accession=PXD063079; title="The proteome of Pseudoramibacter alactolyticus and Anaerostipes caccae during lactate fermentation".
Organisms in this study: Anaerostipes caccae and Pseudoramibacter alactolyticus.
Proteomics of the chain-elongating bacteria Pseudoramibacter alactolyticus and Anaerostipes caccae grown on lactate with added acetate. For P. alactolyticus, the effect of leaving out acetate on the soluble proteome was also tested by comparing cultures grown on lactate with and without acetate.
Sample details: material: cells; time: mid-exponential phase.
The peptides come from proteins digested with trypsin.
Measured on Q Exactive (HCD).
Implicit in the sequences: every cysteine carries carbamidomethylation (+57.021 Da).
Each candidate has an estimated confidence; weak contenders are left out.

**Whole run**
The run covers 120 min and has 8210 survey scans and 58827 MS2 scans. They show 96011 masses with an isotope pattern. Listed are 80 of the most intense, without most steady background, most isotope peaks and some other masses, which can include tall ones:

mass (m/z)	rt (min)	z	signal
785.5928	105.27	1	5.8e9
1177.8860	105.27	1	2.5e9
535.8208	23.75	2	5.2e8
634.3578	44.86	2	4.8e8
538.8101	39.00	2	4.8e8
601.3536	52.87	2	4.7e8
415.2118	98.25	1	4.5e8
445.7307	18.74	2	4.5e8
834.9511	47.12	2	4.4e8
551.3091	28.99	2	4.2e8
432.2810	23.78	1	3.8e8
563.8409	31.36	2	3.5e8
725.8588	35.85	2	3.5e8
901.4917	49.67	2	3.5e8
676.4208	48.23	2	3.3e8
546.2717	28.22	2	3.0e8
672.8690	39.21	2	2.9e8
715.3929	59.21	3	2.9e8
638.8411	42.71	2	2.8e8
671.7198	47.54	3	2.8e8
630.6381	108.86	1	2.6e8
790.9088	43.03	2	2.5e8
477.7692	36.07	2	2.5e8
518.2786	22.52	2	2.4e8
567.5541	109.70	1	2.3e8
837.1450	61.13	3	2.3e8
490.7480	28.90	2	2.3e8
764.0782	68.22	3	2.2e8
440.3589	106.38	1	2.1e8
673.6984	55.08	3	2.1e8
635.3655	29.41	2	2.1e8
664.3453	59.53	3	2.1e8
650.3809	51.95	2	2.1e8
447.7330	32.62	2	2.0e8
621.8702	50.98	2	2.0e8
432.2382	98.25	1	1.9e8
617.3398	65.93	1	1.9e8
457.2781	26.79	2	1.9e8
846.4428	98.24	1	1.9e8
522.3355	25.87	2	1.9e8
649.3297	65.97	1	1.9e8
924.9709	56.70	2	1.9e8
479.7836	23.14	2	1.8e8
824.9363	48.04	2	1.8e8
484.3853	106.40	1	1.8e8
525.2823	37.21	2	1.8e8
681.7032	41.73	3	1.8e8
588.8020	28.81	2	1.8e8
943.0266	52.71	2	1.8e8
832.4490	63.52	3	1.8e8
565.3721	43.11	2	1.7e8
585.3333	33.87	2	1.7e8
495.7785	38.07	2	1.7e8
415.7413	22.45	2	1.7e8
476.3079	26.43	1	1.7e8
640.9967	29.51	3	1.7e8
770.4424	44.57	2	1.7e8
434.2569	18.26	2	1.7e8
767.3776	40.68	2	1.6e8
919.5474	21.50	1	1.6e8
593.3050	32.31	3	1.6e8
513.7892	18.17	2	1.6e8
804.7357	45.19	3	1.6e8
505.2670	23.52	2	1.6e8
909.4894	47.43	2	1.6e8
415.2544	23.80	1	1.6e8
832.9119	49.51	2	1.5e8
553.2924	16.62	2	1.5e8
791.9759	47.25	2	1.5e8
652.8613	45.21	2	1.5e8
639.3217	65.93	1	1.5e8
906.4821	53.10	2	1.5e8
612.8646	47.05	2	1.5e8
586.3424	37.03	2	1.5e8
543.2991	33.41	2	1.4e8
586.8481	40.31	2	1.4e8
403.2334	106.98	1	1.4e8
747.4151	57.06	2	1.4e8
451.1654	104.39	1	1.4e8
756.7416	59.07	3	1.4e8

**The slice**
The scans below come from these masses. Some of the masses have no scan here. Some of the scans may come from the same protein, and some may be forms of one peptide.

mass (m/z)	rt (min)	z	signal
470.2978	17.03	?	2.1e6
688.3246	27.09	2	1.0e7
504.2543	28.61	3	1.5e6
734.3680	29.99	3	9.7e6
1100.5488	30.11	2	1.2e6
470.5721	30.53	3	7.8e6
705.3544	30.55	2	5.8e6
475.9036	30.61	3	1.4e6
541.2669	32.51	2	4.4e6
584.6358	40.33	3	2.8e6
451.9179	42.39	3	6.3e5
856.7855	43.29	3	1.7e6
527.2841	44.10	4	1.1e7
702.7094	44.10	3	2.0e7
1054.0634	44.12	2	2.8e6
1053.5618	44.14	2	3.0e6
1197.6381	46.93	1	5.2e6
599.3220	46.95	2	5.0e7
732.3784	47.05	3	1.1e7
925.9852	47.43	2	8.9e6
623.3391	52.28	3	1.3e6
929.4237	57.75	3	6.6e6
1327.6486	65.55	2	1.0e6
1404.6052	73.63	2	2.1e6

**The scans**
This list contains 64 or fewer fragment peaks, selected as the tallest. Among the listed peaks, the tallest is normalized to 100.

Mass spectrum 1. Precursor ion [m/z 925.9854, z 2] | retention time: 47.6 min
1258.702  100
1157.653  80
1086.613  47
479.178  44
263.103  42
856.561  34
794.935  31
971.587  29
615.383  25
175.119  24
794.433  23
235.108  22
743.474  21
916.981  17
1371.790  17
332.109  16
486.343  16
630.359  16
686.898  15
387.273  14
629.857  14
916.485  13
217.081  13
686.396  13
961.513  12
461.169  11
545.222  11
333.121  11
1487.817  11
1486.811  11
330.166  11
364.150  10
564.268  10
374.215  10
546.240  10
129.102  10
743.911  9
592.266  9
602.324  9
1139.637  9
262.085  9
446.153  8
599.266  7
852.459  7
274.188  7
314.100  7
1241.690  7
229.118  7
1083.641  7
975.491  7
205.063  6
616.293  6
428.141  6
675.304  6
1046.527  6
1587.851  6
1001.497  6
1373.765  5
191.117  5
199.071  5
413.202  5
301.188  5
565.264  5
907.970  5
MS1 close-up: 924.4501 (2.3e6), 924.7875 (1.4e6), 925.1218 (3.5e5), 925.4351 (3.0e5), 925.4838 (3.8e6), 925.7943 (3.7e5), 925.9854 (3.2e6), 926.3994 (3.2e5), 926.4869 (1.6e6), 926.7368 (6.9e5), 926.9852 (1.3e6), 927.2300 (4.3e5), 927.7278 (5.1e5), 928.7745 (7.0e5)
Marked peaks:
175.119 y1 +R
274.188 y2 +V
387.273 y3 +I
486.343 y4 +V
615.383 y5 +E
743.474 y6 +K
856.561 y7 +L
971.587 y8 +D
1086.613 y9 +D
1157.653 y10 +A
1258.702 y11 +T
629.857 y11++
1371.790 y12 +L
686.396 y12++
1486.811 y13 +D
743.911 y13++
1587.851 y14 +T
794.433 y14++
263.103 b2 +FD
364.150 b3 +T
479.178 b4 +D
592.266 b5 +L
1139.637 y10-H2O
461.169 b4-H2O
675.304 b6-H2O
235.108 a2
564.268 a5
916.485 prec-H2O++
199.071 int. DT-H2O
217.081 int. DT
229.118 int. DL
314.100 int. DTD-H2O
330.166 int. TDL
332.109 int. DTD
630.359 y11++ isotope
686.898 y12++ isotope
794.935 y14++ isotope
916.981 prec-H2O++ isotope
1487.817 y13 isotope
Candidates, best first:
#1 FDTDLTADDLKEVIVR picked at isotope +1: 99%
From: Pyruvate, phosphate dikinase (ppdK, B0MAG9, Anaerostipes caccae)

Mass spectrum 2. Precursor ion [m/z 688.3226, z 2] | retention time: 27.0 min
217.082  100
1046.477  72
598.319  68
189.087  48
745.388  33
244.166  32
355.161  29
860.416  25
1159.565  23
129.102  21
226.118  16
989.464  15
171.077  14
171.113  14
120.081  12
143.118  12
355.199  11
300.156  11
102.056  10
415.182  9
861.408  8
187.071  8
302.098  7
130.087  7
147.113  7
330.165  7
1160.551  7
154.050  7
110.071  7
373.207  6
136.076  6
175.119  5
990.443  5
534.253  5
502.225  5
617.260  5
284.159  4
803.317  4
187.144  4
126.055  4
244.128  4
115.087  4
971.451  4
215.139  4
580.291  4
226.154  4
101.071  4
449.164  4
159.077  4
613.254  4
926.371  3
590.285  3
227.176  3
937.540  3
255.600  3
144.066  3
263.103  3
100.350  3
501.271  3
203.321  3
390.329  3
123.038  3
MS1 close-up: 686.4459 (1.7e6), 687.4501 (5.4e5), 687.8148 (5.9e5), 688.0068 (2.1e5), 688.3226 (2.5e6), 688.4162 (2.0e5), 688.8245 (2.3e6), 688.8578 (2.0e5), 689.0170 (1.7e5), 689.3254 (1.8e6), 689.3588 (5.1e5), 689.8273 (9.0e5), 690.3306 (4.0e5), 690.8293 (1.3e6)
Marked peaks:
147.113 y1 +K
244.166 y2 +P
373.207 y3 +E
501.271 y4 +Q
598.319 y5 +P
745.388 y6 +F
860.416 y7 +D
989.464 y8 +E
1046.477 y9 +G
1159.565 y10 +L
580.291 y10++
217.082 b2 +SE
330.165 b3 +L
129.102 y1-H2O
130.087 y1-NH3
226.154 y2-H2O
355.199 y3-H2O
971.451 y8-H2O
613.254 b6-H2O
189.087 a2
143.118 int. LG-CO
159.077 int. GE-CO
171.113 int. LG
187.071 int. GE
226.118 int. PQ
263.103 int. DF
300.156 int. ELG
302.098 int. GED
355.161 int. PQE
415.182 int. LGED
449.164 int. GEDF
101.071 immonium Q
102.056 immonium E
120.081 immonium F
Candidates, best first:
#1 SELGEDFPQEPK: 99%
From: Pyruvate, phosphate dikinase (ppdK, B0MAG9, Anaerostipes caccae)

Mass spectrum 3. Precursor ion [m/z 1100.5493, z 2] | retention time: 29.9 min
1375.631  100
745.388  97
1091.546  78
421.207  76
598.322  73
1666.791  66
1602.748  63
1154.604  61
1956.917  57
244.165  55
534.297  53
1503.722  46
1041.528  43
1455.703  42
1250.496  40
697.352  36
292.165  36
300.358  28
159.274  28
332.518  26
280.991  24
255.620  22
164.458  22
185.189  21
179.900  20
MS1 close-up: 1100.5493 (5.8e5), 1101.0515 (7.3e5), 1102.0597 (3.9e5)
Compared with scan 2, this peptide measures about 824.45 Da heavier. Shared peaks include scan 2's y2, y5 and y6. Shifted by that mass: that scan's b2 to 1041.528 (b8 here), b3 to 1154.604 (b9 here).
Marked peaks:
244.165 y2 +PK
598.322 y5 +PQE
745.388 y6 +F
1375.631 y12
1503.722 y13 +K
1666.791 y14 +Y
292.165 b2 +YK
421.207 b3 +E
534.297 b4 +I
697.352 b5 +Y
1041.528 b8 +KSE
1154.604 b9 +L
1455.703 b12 +GED
1602.748 b13 +F
1956.917 b16 +PQE
1091.546 prec-H2O++
Candidates, best first:
#1 YKEIYKSELGEDFPQEPK: 99%
From: Pyruvate, phosphate dikinase (ppdK, B0MAG9, Anaerostipes caccae)

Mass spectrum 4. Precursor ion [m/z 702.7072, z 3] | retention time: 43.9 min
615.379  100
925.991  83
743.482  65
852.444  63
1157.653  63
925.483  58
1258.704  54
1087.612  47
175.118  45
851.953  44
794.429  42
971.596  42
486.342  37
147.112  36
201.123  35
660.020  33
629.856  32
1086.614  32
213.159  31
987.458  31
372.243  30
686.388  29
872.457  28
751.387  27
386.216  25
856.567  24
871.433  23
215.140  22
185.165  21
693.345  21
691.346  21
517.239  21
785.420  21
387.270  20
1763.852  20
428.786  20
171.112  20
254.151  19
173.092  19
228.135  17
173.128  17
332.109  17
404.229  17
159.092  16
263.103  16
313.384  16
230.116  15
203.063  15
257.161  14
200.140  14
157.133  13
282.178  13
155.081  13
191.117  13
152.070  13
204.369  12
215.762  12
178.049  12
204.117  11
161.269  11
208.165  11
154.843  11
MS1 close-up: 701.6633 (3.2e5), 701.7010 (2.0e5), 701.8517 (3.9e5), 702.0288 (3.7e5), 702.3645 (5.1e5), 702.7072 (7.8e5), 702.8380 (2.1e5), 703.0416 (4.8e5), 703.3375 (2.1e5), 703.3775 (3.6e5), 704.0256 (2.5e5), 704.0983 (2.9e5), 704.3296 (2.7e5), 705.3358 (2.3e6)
Marked peaks:
175.118 y1 +R
387.270 y3 +IV
486.342 y4 +V
615.379 y5 +E
743.482 y6 +K
372.243 y6++
856.567 y7 +L
428.786 y7++
971.596 y8 +D
1086.614 y9 +D
1157.653 y10 +A
1258.704 y11 +T
629.856 y11++
686.388 y12++ +L
794.429 y14++ +TD
851.953 y15++ +D
925.483 y16++ +F
660.020 y17+++ +K
257.161 b3 +GAK
404.229 b4 +F
785.420 y14-H2O++
386.216 b4-H2O
155.081 int. TA-H2O
173.092 int. TA
185.165 int. VI-CO
200.140 int. AK
213.159 int. VI
215.140 int. LT
263.103 int. FD
332.109 int. DTD
925.991 y16++ isotope
Candidates, best first:
#1 GAKFDTDLTADDLKEVIVR: 99%
From: Pyruvate, phosphate dikinase (ppdK, B0MAG9, Anaerostipes caccae)

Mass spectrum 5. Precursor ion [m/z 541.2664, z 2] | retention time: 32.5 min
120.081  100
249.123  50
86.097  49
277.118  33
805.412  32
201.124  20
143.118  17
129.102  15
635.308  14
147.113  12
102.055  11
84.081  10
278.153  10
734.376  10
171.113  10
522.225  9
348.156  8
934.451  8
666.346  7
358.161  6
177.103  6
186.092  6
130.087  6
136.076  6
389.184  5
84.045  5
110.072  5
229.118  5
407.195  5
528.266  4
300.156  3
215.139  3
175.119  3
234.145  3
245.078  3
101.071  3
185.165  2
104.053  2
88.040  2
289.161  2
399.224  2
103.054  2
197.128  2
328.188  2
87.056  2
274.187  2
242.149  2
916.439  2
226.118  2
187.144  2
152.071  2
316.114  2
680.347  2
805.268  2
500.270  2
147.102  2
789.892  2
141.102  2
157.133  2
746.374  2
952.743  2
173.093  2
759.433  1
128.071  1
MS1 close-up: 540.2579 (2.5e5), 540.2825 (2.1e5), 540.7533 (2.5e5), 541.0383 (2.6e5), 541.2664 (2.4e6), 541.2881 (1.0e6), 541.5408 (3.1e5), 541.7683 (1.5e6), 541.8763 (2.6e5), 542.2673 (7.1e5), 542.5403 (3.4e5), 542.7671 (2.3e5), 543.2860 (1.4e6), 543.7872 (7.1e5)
Marked peaks:
147.113 y1 +K
278.153 y2 +M
407.195 y3 +E
522.225 y4 +D
635.308 y5 +L
734.376 y6 +V
805.412 y7 +A
934.451 y8 +E
277.118 b2 +FE
348.156 b3 +A
129.102 y1-H2O
130.087 y1-NH3
389.184 y3-H2O
916.439 y8-H2O
249.123 a2
143.118 int. AV-CO
171.113 int. AV
201.124 int. LD-CO
229.118 int. LD
245.078 int. DE
300.156 int. EAV
328.188 int. VLD
358.161 int. LDE
399.224 int. AVLD
84.045 immonium E-H2O
84.081 immonium K-NH3
86.097 immonium L/I
88.040 immonium D
102.055 immonium E
104.053 immonium M
120.081 immonium F
Candidates, best first:
#1 FEAVLDEMK: 99%
From: Pyruvate, phosphate dikinase (ppdK, B0MAG9, Anaerostipes caccae)

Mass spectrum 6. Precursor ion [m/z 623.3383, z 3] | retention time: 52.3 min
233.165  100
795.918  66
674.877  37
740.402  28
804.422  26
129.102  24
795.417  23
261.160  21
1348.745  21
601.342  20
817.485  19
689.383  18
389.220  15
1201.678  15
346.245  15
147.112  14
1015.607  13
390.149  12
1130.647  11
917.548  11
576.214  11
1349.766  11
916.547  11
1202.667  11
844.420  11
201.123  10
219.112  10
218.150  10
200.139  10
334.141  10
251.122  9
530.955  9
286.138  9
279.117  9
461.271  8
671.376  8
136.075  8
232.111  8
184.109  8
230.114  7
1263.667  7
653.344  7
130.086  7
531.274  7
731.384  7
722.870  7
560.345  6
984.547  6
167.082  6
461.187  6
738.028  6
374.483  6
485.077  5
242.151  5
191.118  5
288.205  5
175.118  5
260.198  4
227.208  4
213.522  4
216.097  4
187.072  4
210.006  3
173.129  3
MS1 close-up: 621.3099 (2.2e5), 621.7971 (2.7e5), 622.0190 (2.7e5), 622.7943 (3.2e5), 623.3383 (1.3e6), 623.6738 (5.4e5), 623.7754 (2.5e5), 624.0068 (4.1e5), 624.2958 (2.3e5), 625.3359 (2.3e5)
Marked peaks:
147.112 y1 +K
218.150 y2 +A
346.245 y3 +K
461.271 y4 +D
560.345 y5 +V
689.383 y6 +E
817.485 y7 +K
916.547 y8 +V
1015.607 y9 +V
1130.647 y10 +D
1201.678 y11 +A
601.342 y11++
1348.745 y12 +F
674.877 y12++
740.402 y13++ +M
804.422 y14++ +Q
261.160 b2 +FI
389.220 b3 +Q
129.102 y1-H2O
130.086 y1-NH3
200.139 y2-H2O
201.123 y2-NH3
671.376 y6-H2O
731.384 y13-H2O++
795.417 y14-H2O++
795.918 y14-NH3++
233.165 a2
187.072 int. AD
191.118 int. FA-CO
219.112 int. FA
242.151 int. IQ
251.122 int. MF-CO
279.117 int. MF
286.138 int. ADV
334.141 int. FAD
917.548 y8 isotope
Candidates, best first:
#1 FIQMFADVVKEVDKAK: 99%
From: Pyruvate, phosphate dikinase (ppdK, B0MAG9, Anaerostipes caccae)

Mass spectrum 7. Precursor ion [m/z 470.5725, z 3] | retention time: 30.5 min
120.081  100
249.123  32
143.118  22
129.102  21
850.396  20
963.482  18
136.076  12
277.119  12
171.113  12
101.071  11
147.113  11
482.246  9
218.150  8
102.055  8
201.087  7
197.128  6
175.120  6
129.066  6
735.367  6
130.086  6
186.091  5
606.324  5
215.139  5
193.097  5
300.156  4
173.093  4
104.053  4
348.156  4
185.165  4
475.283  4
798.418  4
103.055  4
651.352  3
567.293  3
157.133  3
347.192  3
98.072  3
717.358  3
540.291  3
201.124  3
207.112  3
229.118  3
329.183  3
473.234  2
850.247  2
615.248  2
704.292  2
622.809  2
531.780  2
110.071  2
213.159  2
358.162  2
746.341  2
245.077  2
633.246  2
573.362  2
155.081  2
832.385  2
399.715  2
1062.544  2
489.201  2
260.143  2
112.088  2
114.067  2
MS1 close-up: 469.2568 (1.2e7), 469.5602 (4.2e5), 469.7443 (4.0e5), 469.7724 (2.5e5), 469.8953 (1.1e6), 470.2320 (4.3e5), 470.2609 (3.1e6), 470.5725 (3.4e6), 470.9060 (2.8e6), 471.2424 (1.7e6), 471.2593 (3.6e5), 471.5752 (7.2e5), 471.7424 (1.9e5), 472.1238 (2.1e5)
Compared with scan 5, the neutral mass is about 328.18 Da heavier. The peaks in common include scan 5's b2, b3 and y1. Moved by the same mass: scan 5's y2 to 606.324 (y5 here), y3 to 735.367 (y6 here), y4 to 850.396 (y7 here), y5 to 963.482 (y8 here), y6 to 1062.544 (y9 here).
Marked peaks:
147.113 y1 +K
218.150 y2 +A
347.192 y3 +E
475.283 y4 +K
606.324 y5 +M
735.367 y6 +E
850.396 y7 +D
963.482 y8 +L
482.246 y8++
1062.544 y9 +V
531.780 y9++
567.293 y10++ +A
277.119 b2 +FE
348.156 b3 +A
129.102 y1-H2O
130.086 y1-NH3
201.124 y2-NH3
329.183 y3-H2O
717.358 y6-H2O
832.385 y7-H2O
473.234 y8-H2O++
622.809 y11-H2O++
249.123 a2
143.118 int. AV-CO
171.113 int. AV
173.093 int. EA-CO
185.165 int. VL-CO
201.087 int. EA
213.159 int. VL
229.118 int. LD
245.077 int. DE
260.143 int. MK
300.156 int. EAV
358.162 int. LDE
489.201 int. LDEM
102.055 immonium E
104.053 immonium M
120.081 immonium F
Candidates, best first:
#1 FEAVLDEMKEAK: 99%
From: Pyruvate, phosphate dikinase (ppdK, B0MAG9, Anaerostipes caccae)

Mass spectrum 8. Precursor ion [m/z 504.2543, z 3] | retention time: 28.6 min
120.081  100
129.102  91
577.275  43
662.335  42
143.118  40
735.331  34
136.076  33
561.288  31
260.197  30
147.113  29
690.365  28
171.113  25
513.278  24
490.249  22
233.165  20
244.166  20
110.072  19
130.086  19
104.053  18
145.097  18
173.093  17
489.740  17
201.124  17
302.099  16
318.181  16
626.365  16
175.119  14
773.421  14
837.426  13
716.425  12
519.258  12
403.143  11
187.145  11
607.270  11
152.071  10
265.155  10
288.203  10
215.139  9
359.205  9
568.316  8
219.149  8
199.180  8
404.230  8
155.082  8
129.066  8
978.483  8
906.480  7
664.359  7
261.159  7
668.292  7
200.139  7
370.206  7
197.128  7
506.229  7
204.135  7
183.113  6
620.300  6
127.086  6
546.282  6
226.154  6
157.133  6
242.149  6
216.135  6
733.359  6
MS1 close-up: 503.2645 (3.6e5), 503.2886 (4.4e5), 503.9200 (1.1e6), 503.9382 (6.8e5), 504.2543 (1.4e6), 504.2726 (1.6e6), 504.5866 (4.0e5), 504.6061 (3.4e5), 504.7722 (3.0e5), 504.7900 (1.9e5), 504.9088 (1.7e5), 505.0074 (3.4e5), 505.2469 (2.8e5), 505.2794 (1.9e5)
Marked peaks:
147.113 y1 +K
260.197 y2 +L
490.249 y4 +DD
561.288 y5 +A
662.335 y6 +T
129.066 b2 +GA
404.230 b4 +KF
519.258 b5 +D
620.300 b6 +T
735.331 b7 +D
129.102 y1-H2O
130.086 y1-NH3
120.081 b3-H2O++
302.099 int. ADD
403.143 int. TADD
Candidates, best first:
#1 GAKFDTDLTADDLK picked at isotope +1: 99%
From: Pyruvate, phosphate dikinase (ppdK, B0MAG9, Anaerostipes caccae)

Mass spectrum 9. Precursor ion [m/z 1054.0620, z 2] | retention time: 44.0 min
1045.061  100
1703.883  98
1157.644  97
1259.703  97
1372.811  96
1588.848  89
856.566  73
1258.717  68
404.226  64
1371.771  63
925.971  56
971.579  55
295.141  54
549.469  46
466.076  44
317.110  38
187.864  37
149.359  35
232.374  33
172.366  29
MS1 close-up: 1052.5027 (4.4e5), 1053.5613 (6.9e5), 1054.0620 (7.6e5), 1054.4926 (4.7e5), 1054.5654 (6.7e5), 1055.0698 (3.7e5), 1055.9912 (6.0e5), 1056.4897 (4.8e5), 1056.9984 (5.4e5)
Marked peaks:
856.566 y7
971.579 y8 +D
1157.644 y10 +AD
1371.771 y12 +LT
404.226 b4
Candidates, best first:
#1 GAKFDTDLTADDLKEVIVR picked at isotope +1: 90%
From: Pyruvate, phosphate dikinase (ppdK, B0MAG9, Anaerostipes caccae)

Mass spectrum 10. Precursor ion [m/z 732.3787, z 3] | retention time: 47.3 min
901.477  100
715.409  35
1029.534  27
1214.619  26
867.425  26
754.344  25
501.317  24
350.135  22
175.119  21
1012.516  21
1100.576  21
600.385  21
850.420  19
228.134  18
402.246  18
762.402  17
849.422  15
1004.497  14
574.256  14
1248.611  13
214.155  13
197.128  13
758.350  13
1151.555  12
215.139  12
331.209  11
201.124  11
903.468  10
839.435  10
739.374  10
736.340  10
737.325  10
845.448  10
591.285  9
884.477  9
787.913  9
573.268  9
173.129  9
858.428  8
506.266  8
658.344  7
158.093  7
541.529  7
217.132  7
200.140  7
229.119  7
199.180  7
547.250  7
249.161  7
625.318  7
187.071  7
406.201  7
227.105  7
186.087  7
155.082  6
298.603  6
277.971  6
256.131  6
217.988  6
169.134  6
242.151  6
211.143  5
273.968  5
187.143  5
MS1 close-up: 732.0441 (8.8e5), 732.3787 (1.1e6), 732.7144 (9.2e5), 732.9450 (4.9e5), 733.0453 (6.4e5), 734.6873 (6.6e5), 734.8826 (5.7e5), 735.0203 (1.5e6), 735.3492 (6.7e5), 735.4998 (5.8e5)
Marked peaks:
175.119 y1 +R
331.209 y3 +GV
402.246 y4 +A
501.317 y5 +V
600.385 y6 +V
715.409 y7 +D
901.477 y9 +GE
1029.534 y10 +Q
1100.576 y11 +A
1214.619 y12 +N
242.151 b2 +QI
591.285 b5 +YGE
754.344 b6 +Y
867.425 b7 +L
158.093 y1-NH3
1012.516 y10-NH3
506.266 y10-H2O++
858.428 y16-NH3++
573.268 b5-H2O
574.256 b5-NH3
736.340 b6-H2O
737.325 b6-NH3
849.422 b7-H2O
214.155 a2
839.435 a7
186.087 int. NA
187.071 int. GE
200.140 int. IN-CO
228.134 int. IN
350.135 int. YGE
406.201 int. EYL
850.420 b7-H2O isotope
Candidates, best first:
#1 QIYGEYLINAQGEDVVAGVR picked at isotope +1: 99%
From: Pyruvate, phosphate dikinase (ppdK, B0MAG9, Anaerostipes caccae)

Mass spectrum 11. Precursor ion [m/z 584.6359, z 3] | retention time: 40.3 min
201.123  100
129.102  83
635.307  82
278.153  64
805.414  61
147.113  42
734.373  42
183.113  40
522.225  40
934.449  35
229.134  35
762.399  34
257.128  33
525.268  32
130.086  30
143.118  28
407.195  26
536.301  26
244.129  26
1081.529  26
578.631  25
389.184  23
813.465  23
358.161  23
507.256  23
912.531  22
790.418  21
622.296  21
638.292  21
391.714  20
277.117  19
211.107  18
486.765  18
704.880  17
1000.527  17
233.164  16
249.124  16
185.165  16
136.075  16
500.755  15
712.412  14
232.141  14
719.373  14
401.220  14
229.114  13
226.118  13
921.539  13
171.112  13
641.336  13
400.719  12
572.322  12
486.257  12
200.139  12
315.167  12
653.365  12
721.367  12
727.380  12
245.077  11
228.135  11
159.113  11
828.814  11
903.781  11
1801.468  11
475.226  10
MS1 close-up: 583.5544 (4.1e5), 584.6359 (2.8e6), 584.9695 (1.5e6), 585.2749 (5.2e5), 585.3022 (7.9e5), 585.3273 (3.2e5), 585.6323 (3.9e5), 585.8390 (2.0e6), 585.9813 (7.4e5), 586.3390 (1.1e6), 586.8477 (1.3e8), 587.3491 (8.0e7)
Relative to scan 5, this peptide measures about 670.37 Da heavier. The peaks in common include that scan's y1, y2, y3, y4, y5, y6, y7 and y8.
Marked peaks:
147.113 y1 +K
278.153 y2 +M
407.195 y3 +E
522.225 y4 +D
635.307 y5 +L
734.373 y6 +V
805.414 y7 +A
934.449 y8 +E
1081.529 y9 +F
704.880 y12++ +KAK
762.399 y13++ +D
229.114 b2 +EV
129.102 y1-H2O
130.086 y1-NH3
389.184 y3-H2O
211.107 b2-H2O
525.268 b5-H2O
653.365 b6-H2O
400.719 b7-H2O++
500.755 b9-H2O++
201.123 a2
578.631 prec-H2O+++
143.118 int. AV-CO
171.112 int. AV
200.139 int. KA
244.129 int. DK
245.077 int. DE
249.124 int. FE-CO
277.117 int. FE
315.167 int. DKA
358.161 int. LDE
Candidates, best first:
#1 EVDKAKFEAVLDEMK: 99%
From: Pyruvate, phosphate dikinase (ppdK, B0MAG9, Anaerostipes caccae)

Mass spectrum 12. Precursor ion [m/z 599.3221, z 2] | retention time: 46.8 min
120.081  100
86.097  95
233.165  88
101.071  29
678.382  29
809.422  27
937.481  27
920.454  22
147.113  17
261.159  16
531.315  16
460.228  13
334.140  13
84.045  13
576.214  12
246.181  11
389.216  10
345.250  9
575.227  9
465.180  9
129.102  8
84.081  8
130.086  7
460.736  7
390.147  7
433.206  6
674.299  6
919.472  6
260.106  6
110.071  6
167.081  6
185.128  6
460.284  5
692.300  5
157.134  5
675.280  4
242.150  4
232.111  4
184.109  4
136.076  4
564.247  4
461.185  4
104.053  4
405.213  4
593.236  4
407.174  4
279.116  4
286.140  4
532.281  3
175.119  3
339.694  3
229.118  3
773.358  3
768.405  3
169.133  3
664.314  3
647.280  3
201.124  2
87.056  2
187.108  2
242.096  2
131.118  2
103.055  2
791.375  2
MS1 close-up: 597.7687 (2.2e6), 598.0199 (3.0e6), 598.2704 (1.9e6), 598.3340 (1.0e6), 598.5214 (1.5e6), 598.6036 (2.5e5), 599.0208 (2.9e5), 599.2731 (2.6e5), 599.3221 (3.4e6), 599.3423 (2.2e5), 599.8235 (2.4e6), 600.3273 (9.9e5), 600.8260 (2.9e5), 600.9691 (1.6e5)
Relative to scan 6, this peptide measures about 670.36 Da lighter. The peaks in common include scan 6's b2, b3 and y1. Moved by the same mass, divided by the ion's charge: that scan's y8 to 246.181 (y2 here), y9 to 345.250 (y3 here), y11 to 531.315 (y5 here), y12 to 678.382 (y6 here), y12++ to 339.694 (y6++ here).
Marked peaks:
147.113 y1 +K
246.181 y2 +V
345.250 y3 +V
531.315 y5 +AD
678.382 y6 +F
339.694 y6++
809.422 y7 +M
405.213 y7++
937.481 y8 +Q
261.159 b2 +FI
389.216 b3 +Q
129.102 y1-H2O
130.086 y1-NH3
919.472 y8-H2O
920.454 y8-NH3
233.165 a2
232.111 int. QM-CO
242.150 int. IQ
260.106 int. QM
279.116 int. MF
286.140 int. ADV
334.140 int. FAD
407.174 int. QMF
433.206 int. FADV
465.180 int. MFAD
84.045 immonium Q-NH3
84.081 immonium K-NH3
86.097 immonium L/I
101.071 immonium Q
104.053 immonium M
120.081 immonium F
Candidates, best first:
#1 FIQMFADVVK: 99%
From: Pyruvate, phosphate dikinase (ppdK, B0MAG9, Anaerostipes caccae)

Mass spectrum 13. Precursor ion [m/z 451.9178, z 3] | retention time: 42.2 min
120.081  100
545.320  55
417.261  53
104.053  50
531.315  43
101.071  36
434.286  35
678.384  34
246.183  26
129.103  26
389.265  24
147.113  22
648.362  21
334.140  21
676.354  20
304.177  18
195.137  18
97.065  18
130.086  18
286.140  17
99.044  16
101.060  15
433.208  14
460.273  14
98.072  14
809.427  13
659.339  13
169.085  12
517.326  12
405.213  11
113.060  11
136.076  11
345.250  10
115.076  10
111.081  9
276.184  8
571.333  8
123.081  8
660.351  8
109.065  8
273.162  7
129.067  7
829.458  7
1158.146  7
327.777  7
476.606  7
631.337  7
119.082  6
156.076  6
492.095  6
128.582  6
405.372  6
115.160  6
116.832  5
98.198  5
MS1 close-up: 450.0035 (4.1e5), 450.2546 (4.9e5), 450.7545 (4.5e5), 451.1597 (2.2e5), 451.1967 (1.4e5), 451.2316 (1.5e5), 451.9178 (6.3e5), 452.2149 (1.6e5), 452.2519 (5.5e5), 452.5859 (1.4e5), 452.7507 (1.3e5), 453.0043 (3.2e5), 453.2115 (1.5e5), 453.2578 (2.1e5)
Compared with scan 12, the neutral mass is about 156.10 Da heavier. Recurring here: scan 12's y1, y2, y3, y5, y6, y7 and y7++. Moved by the same mass: scan 12's b2 to 417.261 (b3 here), b3 to 545.320 (b4 here).
Marked peaks:
147.113 y1 +K
246.183 y2 +V
345.250 y3 +V
460.273 y4 +D
531.315 y5 +A
678.384 y6 +F
809.427 y7 +M
405.213 y7++
304.177 b2 +RF
417.261 b3 +I
545.320 b4 +Q
273.162 b4++
676.354 b5 +M
129.103 y1-H2O
130.086 y1-NH3
659.339 b5-NH3
276.184 a2
389.265 a3
517.326 a4
648.362 a5
286.140 int. ADV
334.140 int. FAD
433.208 int. FADV
101.071 immonium Q
104.053 immonium M
120.081 immonium F
Candidates, best first:
#1 RFIQMFADVVK: 99%
From: Pyruvate, phosphate dikinase (ppdK, B0MAG9, Anaerostipes caccae)

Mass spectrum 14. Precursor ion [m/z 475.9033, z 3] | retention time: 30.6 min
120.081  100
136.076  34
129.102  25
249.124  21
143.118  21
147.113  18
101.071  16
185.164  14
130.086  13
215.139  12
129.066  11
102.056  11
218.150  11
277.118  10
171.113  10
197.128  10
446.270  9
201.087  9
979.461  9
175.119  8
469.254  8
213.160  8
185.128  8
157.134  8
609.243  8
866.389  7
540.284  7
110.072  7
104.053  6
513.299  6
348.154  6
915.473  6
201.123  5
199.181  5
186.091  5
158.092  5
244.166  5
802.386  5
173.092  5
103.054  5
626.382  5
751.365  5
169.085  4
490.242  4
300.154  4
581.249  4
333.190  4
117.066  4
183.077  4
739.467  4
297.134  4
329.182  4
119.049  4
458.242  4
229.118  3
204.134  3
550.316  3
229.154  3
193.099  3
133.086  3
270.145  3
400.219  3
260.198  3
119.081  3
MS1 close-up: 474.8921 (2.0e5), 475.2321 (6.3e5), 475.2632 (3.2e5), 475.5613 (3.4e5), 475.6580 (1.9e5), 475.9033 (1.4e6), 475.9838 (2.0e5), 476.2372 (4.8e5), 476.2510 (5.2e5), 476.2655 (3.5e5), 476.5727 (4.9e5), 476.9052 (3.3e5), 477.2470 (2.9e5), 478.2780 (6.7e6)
Relative to scan 7, the neutral mass is about 15.99 Da heavier. Recurring here: that scan's b2, b3, y1 and y2. Shifted by that mass, divided by the ion's charge: that scan's y6 to 751.365, y7 to 866.389, y8++ to 490.242.
Marked peaks:
147.113 y1 +K
218.150 y2 +A
751.365 y6
866.389 y7 +D
490.242 y8++ +L
277.118 b2 +FE
348.154 b3 +A
129.102 y1-H2O
130.086 y1-NH3
201.123 y2-NH3
329.182 y3-H2O
915.473 y8-CH4SO
458.242 y8-CH4SO++
249.124 a2
300.154 int. EAV
102.056 immonium E
104.053 immonium M
120.081 immonium F
Candidates, best first:
#1 FEAVLDEM(ox)KEAK: 99%
From: Pyruvate, phosphate dikinase (ppdK, B0MAG9, Anaerostipes caccae)

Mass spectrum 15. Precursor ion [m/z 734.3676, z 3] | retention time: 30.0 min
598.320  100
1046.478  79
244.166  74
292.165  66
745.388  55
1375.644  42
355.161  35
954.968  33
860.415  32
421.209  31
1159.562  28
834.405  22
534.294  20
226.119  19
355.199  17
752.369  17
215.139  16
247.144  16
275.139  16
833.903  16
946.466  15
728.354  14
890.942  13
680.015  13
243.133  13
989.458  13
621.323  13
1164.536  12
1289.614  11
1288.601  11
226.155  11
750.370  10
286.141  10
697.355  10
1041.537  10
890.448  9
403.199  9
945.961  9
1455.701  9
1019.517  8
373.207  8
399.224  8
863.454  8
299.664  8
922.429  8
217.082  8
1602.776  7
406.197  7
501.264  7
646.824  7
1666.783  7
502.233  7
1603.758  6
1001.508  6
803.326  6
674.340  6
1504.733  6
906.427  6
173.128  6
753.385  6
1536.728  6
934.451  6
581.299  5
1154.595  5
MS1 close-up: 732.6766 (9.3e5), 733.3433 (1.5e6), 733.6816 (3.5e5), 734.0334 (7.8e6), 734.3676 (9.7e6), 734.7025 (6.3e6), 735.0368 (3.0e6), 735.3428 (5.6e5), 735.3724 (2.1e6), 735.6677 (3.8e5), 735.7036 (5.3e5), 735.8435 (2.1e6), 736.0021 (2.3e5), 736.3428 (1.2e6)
Marked peaks:
244.166 y2 +PK
373.207 y3 +E
501.264 y4 +Q
598.320 y5 +P
299.664 y5++
745.388 y6 +F
860.415 y7 +D
989.458 y8 +E
1046.478 y9 +G
1159.562 y10 +L
1288.601 y11 +E
1375.644 y12 +S
752.369 y13++ +K
1666.783 y14 +Y
833.903 y14++
890.448 y15++ +I
954.968 y16++ +E
292.165 b2 +YK
421.209 b3 +E
534.294 b4 +I
697.355 b5 +Y
1041.537 b8 +KSE
1154.595 b9 +L
1455.701 b12 +GED
728.354 b12++
1602.776 b13 +F
226.155 y2-H2O
355.199 y3-H2O
581.299 y5-NH3
945.961 y16-H2O++
275.139 b2-NH3
403.199 b3-H2O
215.139 int. EI-CO
217.082 int. SE
226.119 int. PQ
243.133 int. EI
355.161 int. PQE
406.197 int. EIY
502.233 int. FPQE
834.405 y14++ isotope
890.942 y15++ isotope
946.466 y16-H2O++ isotope
1289.614 y11 isotope
Candidates, best first:
#1 YKEIYKSELGEDFPQEPK picked at isotope +1: 99%
From: Pyruvate, phosphate dikinase (ppdK, B0MAG9, Anaerostipes caccae)

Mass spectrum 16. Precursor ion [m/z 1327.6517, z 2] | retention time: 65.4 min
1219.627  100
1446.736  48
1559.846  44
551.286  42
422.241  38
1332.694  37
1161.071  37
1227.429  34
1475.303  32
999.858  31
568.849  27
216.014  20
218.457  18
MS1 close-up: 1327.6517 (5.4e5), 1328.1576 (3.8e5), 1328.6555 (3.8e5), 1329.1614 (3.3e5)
Marked peaks:
422.241 y4
551.286 y5 +E
1219.627 y12
1332.694 y13 +L
1446.736 y14 +N
1559.846 y15 +L
1161.071 y22++
Candidates, best first:
#1 VSM(ox)PGMM(ox)DTILNLGLNDVAVEGFAK: 45%
#2 VSM(ox)PGM(ox)MDTILNLGLNDVAVEGFAK: 40%
#3 VSMPGM(ox)M(ox)DTILNLGLNDVAVEGFAK: 5%
From: Pyruvate, phosphate dikinase (ppdK, B0MAG9, Anaerostipes caccae)

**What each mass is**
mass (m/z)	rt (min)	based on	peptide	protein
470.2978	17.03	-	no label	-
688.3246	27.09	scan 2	SELGEDFPQEPK	ppdK
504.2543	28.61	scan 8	GAKFDTDLTADDLK picked at isotope +1	ppdK
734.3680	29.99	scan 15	YKEIYKSELGEDFPQEPK picked at isotope +1	ppdK
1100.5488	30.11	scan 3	YKEIYKSELGEDFPQEPK	ppdK
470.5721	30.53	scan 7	FEAVLDEMKEAK	ppdK
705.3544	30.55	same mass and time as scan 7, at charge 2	FEAVLDEMKEAK	ppdK
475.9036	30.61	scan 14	FEAVLDEM(ox)KEAK	ppdK
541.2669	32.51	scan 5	FEAVLDEMK	ppdK
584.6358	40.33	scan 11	EVDKAKFEAVLDEMK	ppdK
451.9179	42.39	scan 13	RFIQMFADVVK	ppdK
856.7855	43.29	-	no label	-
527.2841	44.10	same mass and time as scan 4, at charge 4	GAKFDTDLTADDLKEVIVR	ppdK
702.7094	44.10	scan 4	GAKFDTDLTADDLKEVIVR	ppdK
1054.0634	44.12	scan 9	GAKFDTDLTADDLKEVIVR picked at isotope +1	ppdK
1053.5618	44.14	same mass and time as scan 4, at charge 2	GAKFDTDLTADDLKEVIVR	ppdK
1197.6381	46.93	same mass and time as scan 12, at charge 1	FIQMFADVVK	ppdK
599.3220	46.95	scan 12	FIQMFADVVK	ppdK
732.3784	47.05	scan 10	QIYGEYLINAQGEDVVAGVR picked at isotope +1	ppdK
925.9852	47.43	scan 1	FDTDLTADDLKEVIVR picked at isotope +1	ppdK
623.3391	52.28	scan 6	FIQMFADVVKEVDKAK	ppdK
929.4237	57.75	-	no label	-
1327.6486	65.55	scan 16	VSM(ox)PGMM(ox)DTILNLGLNDVAVEGFAK (site uncertain)	ppdK
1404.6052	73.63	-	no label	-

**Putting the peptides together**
- Scans 1, 2, 3, 4, 5, 6, 7, 8, 9, 10, 11, 12, 13, 14, 15 and 16: 13 peptides of Pyruvate, phosphate dikinase (ppdK, B0MAG9, Anaerostipes caccae). These scans cover residues 98-122, 136-201 and 267-286 of its 874 residues.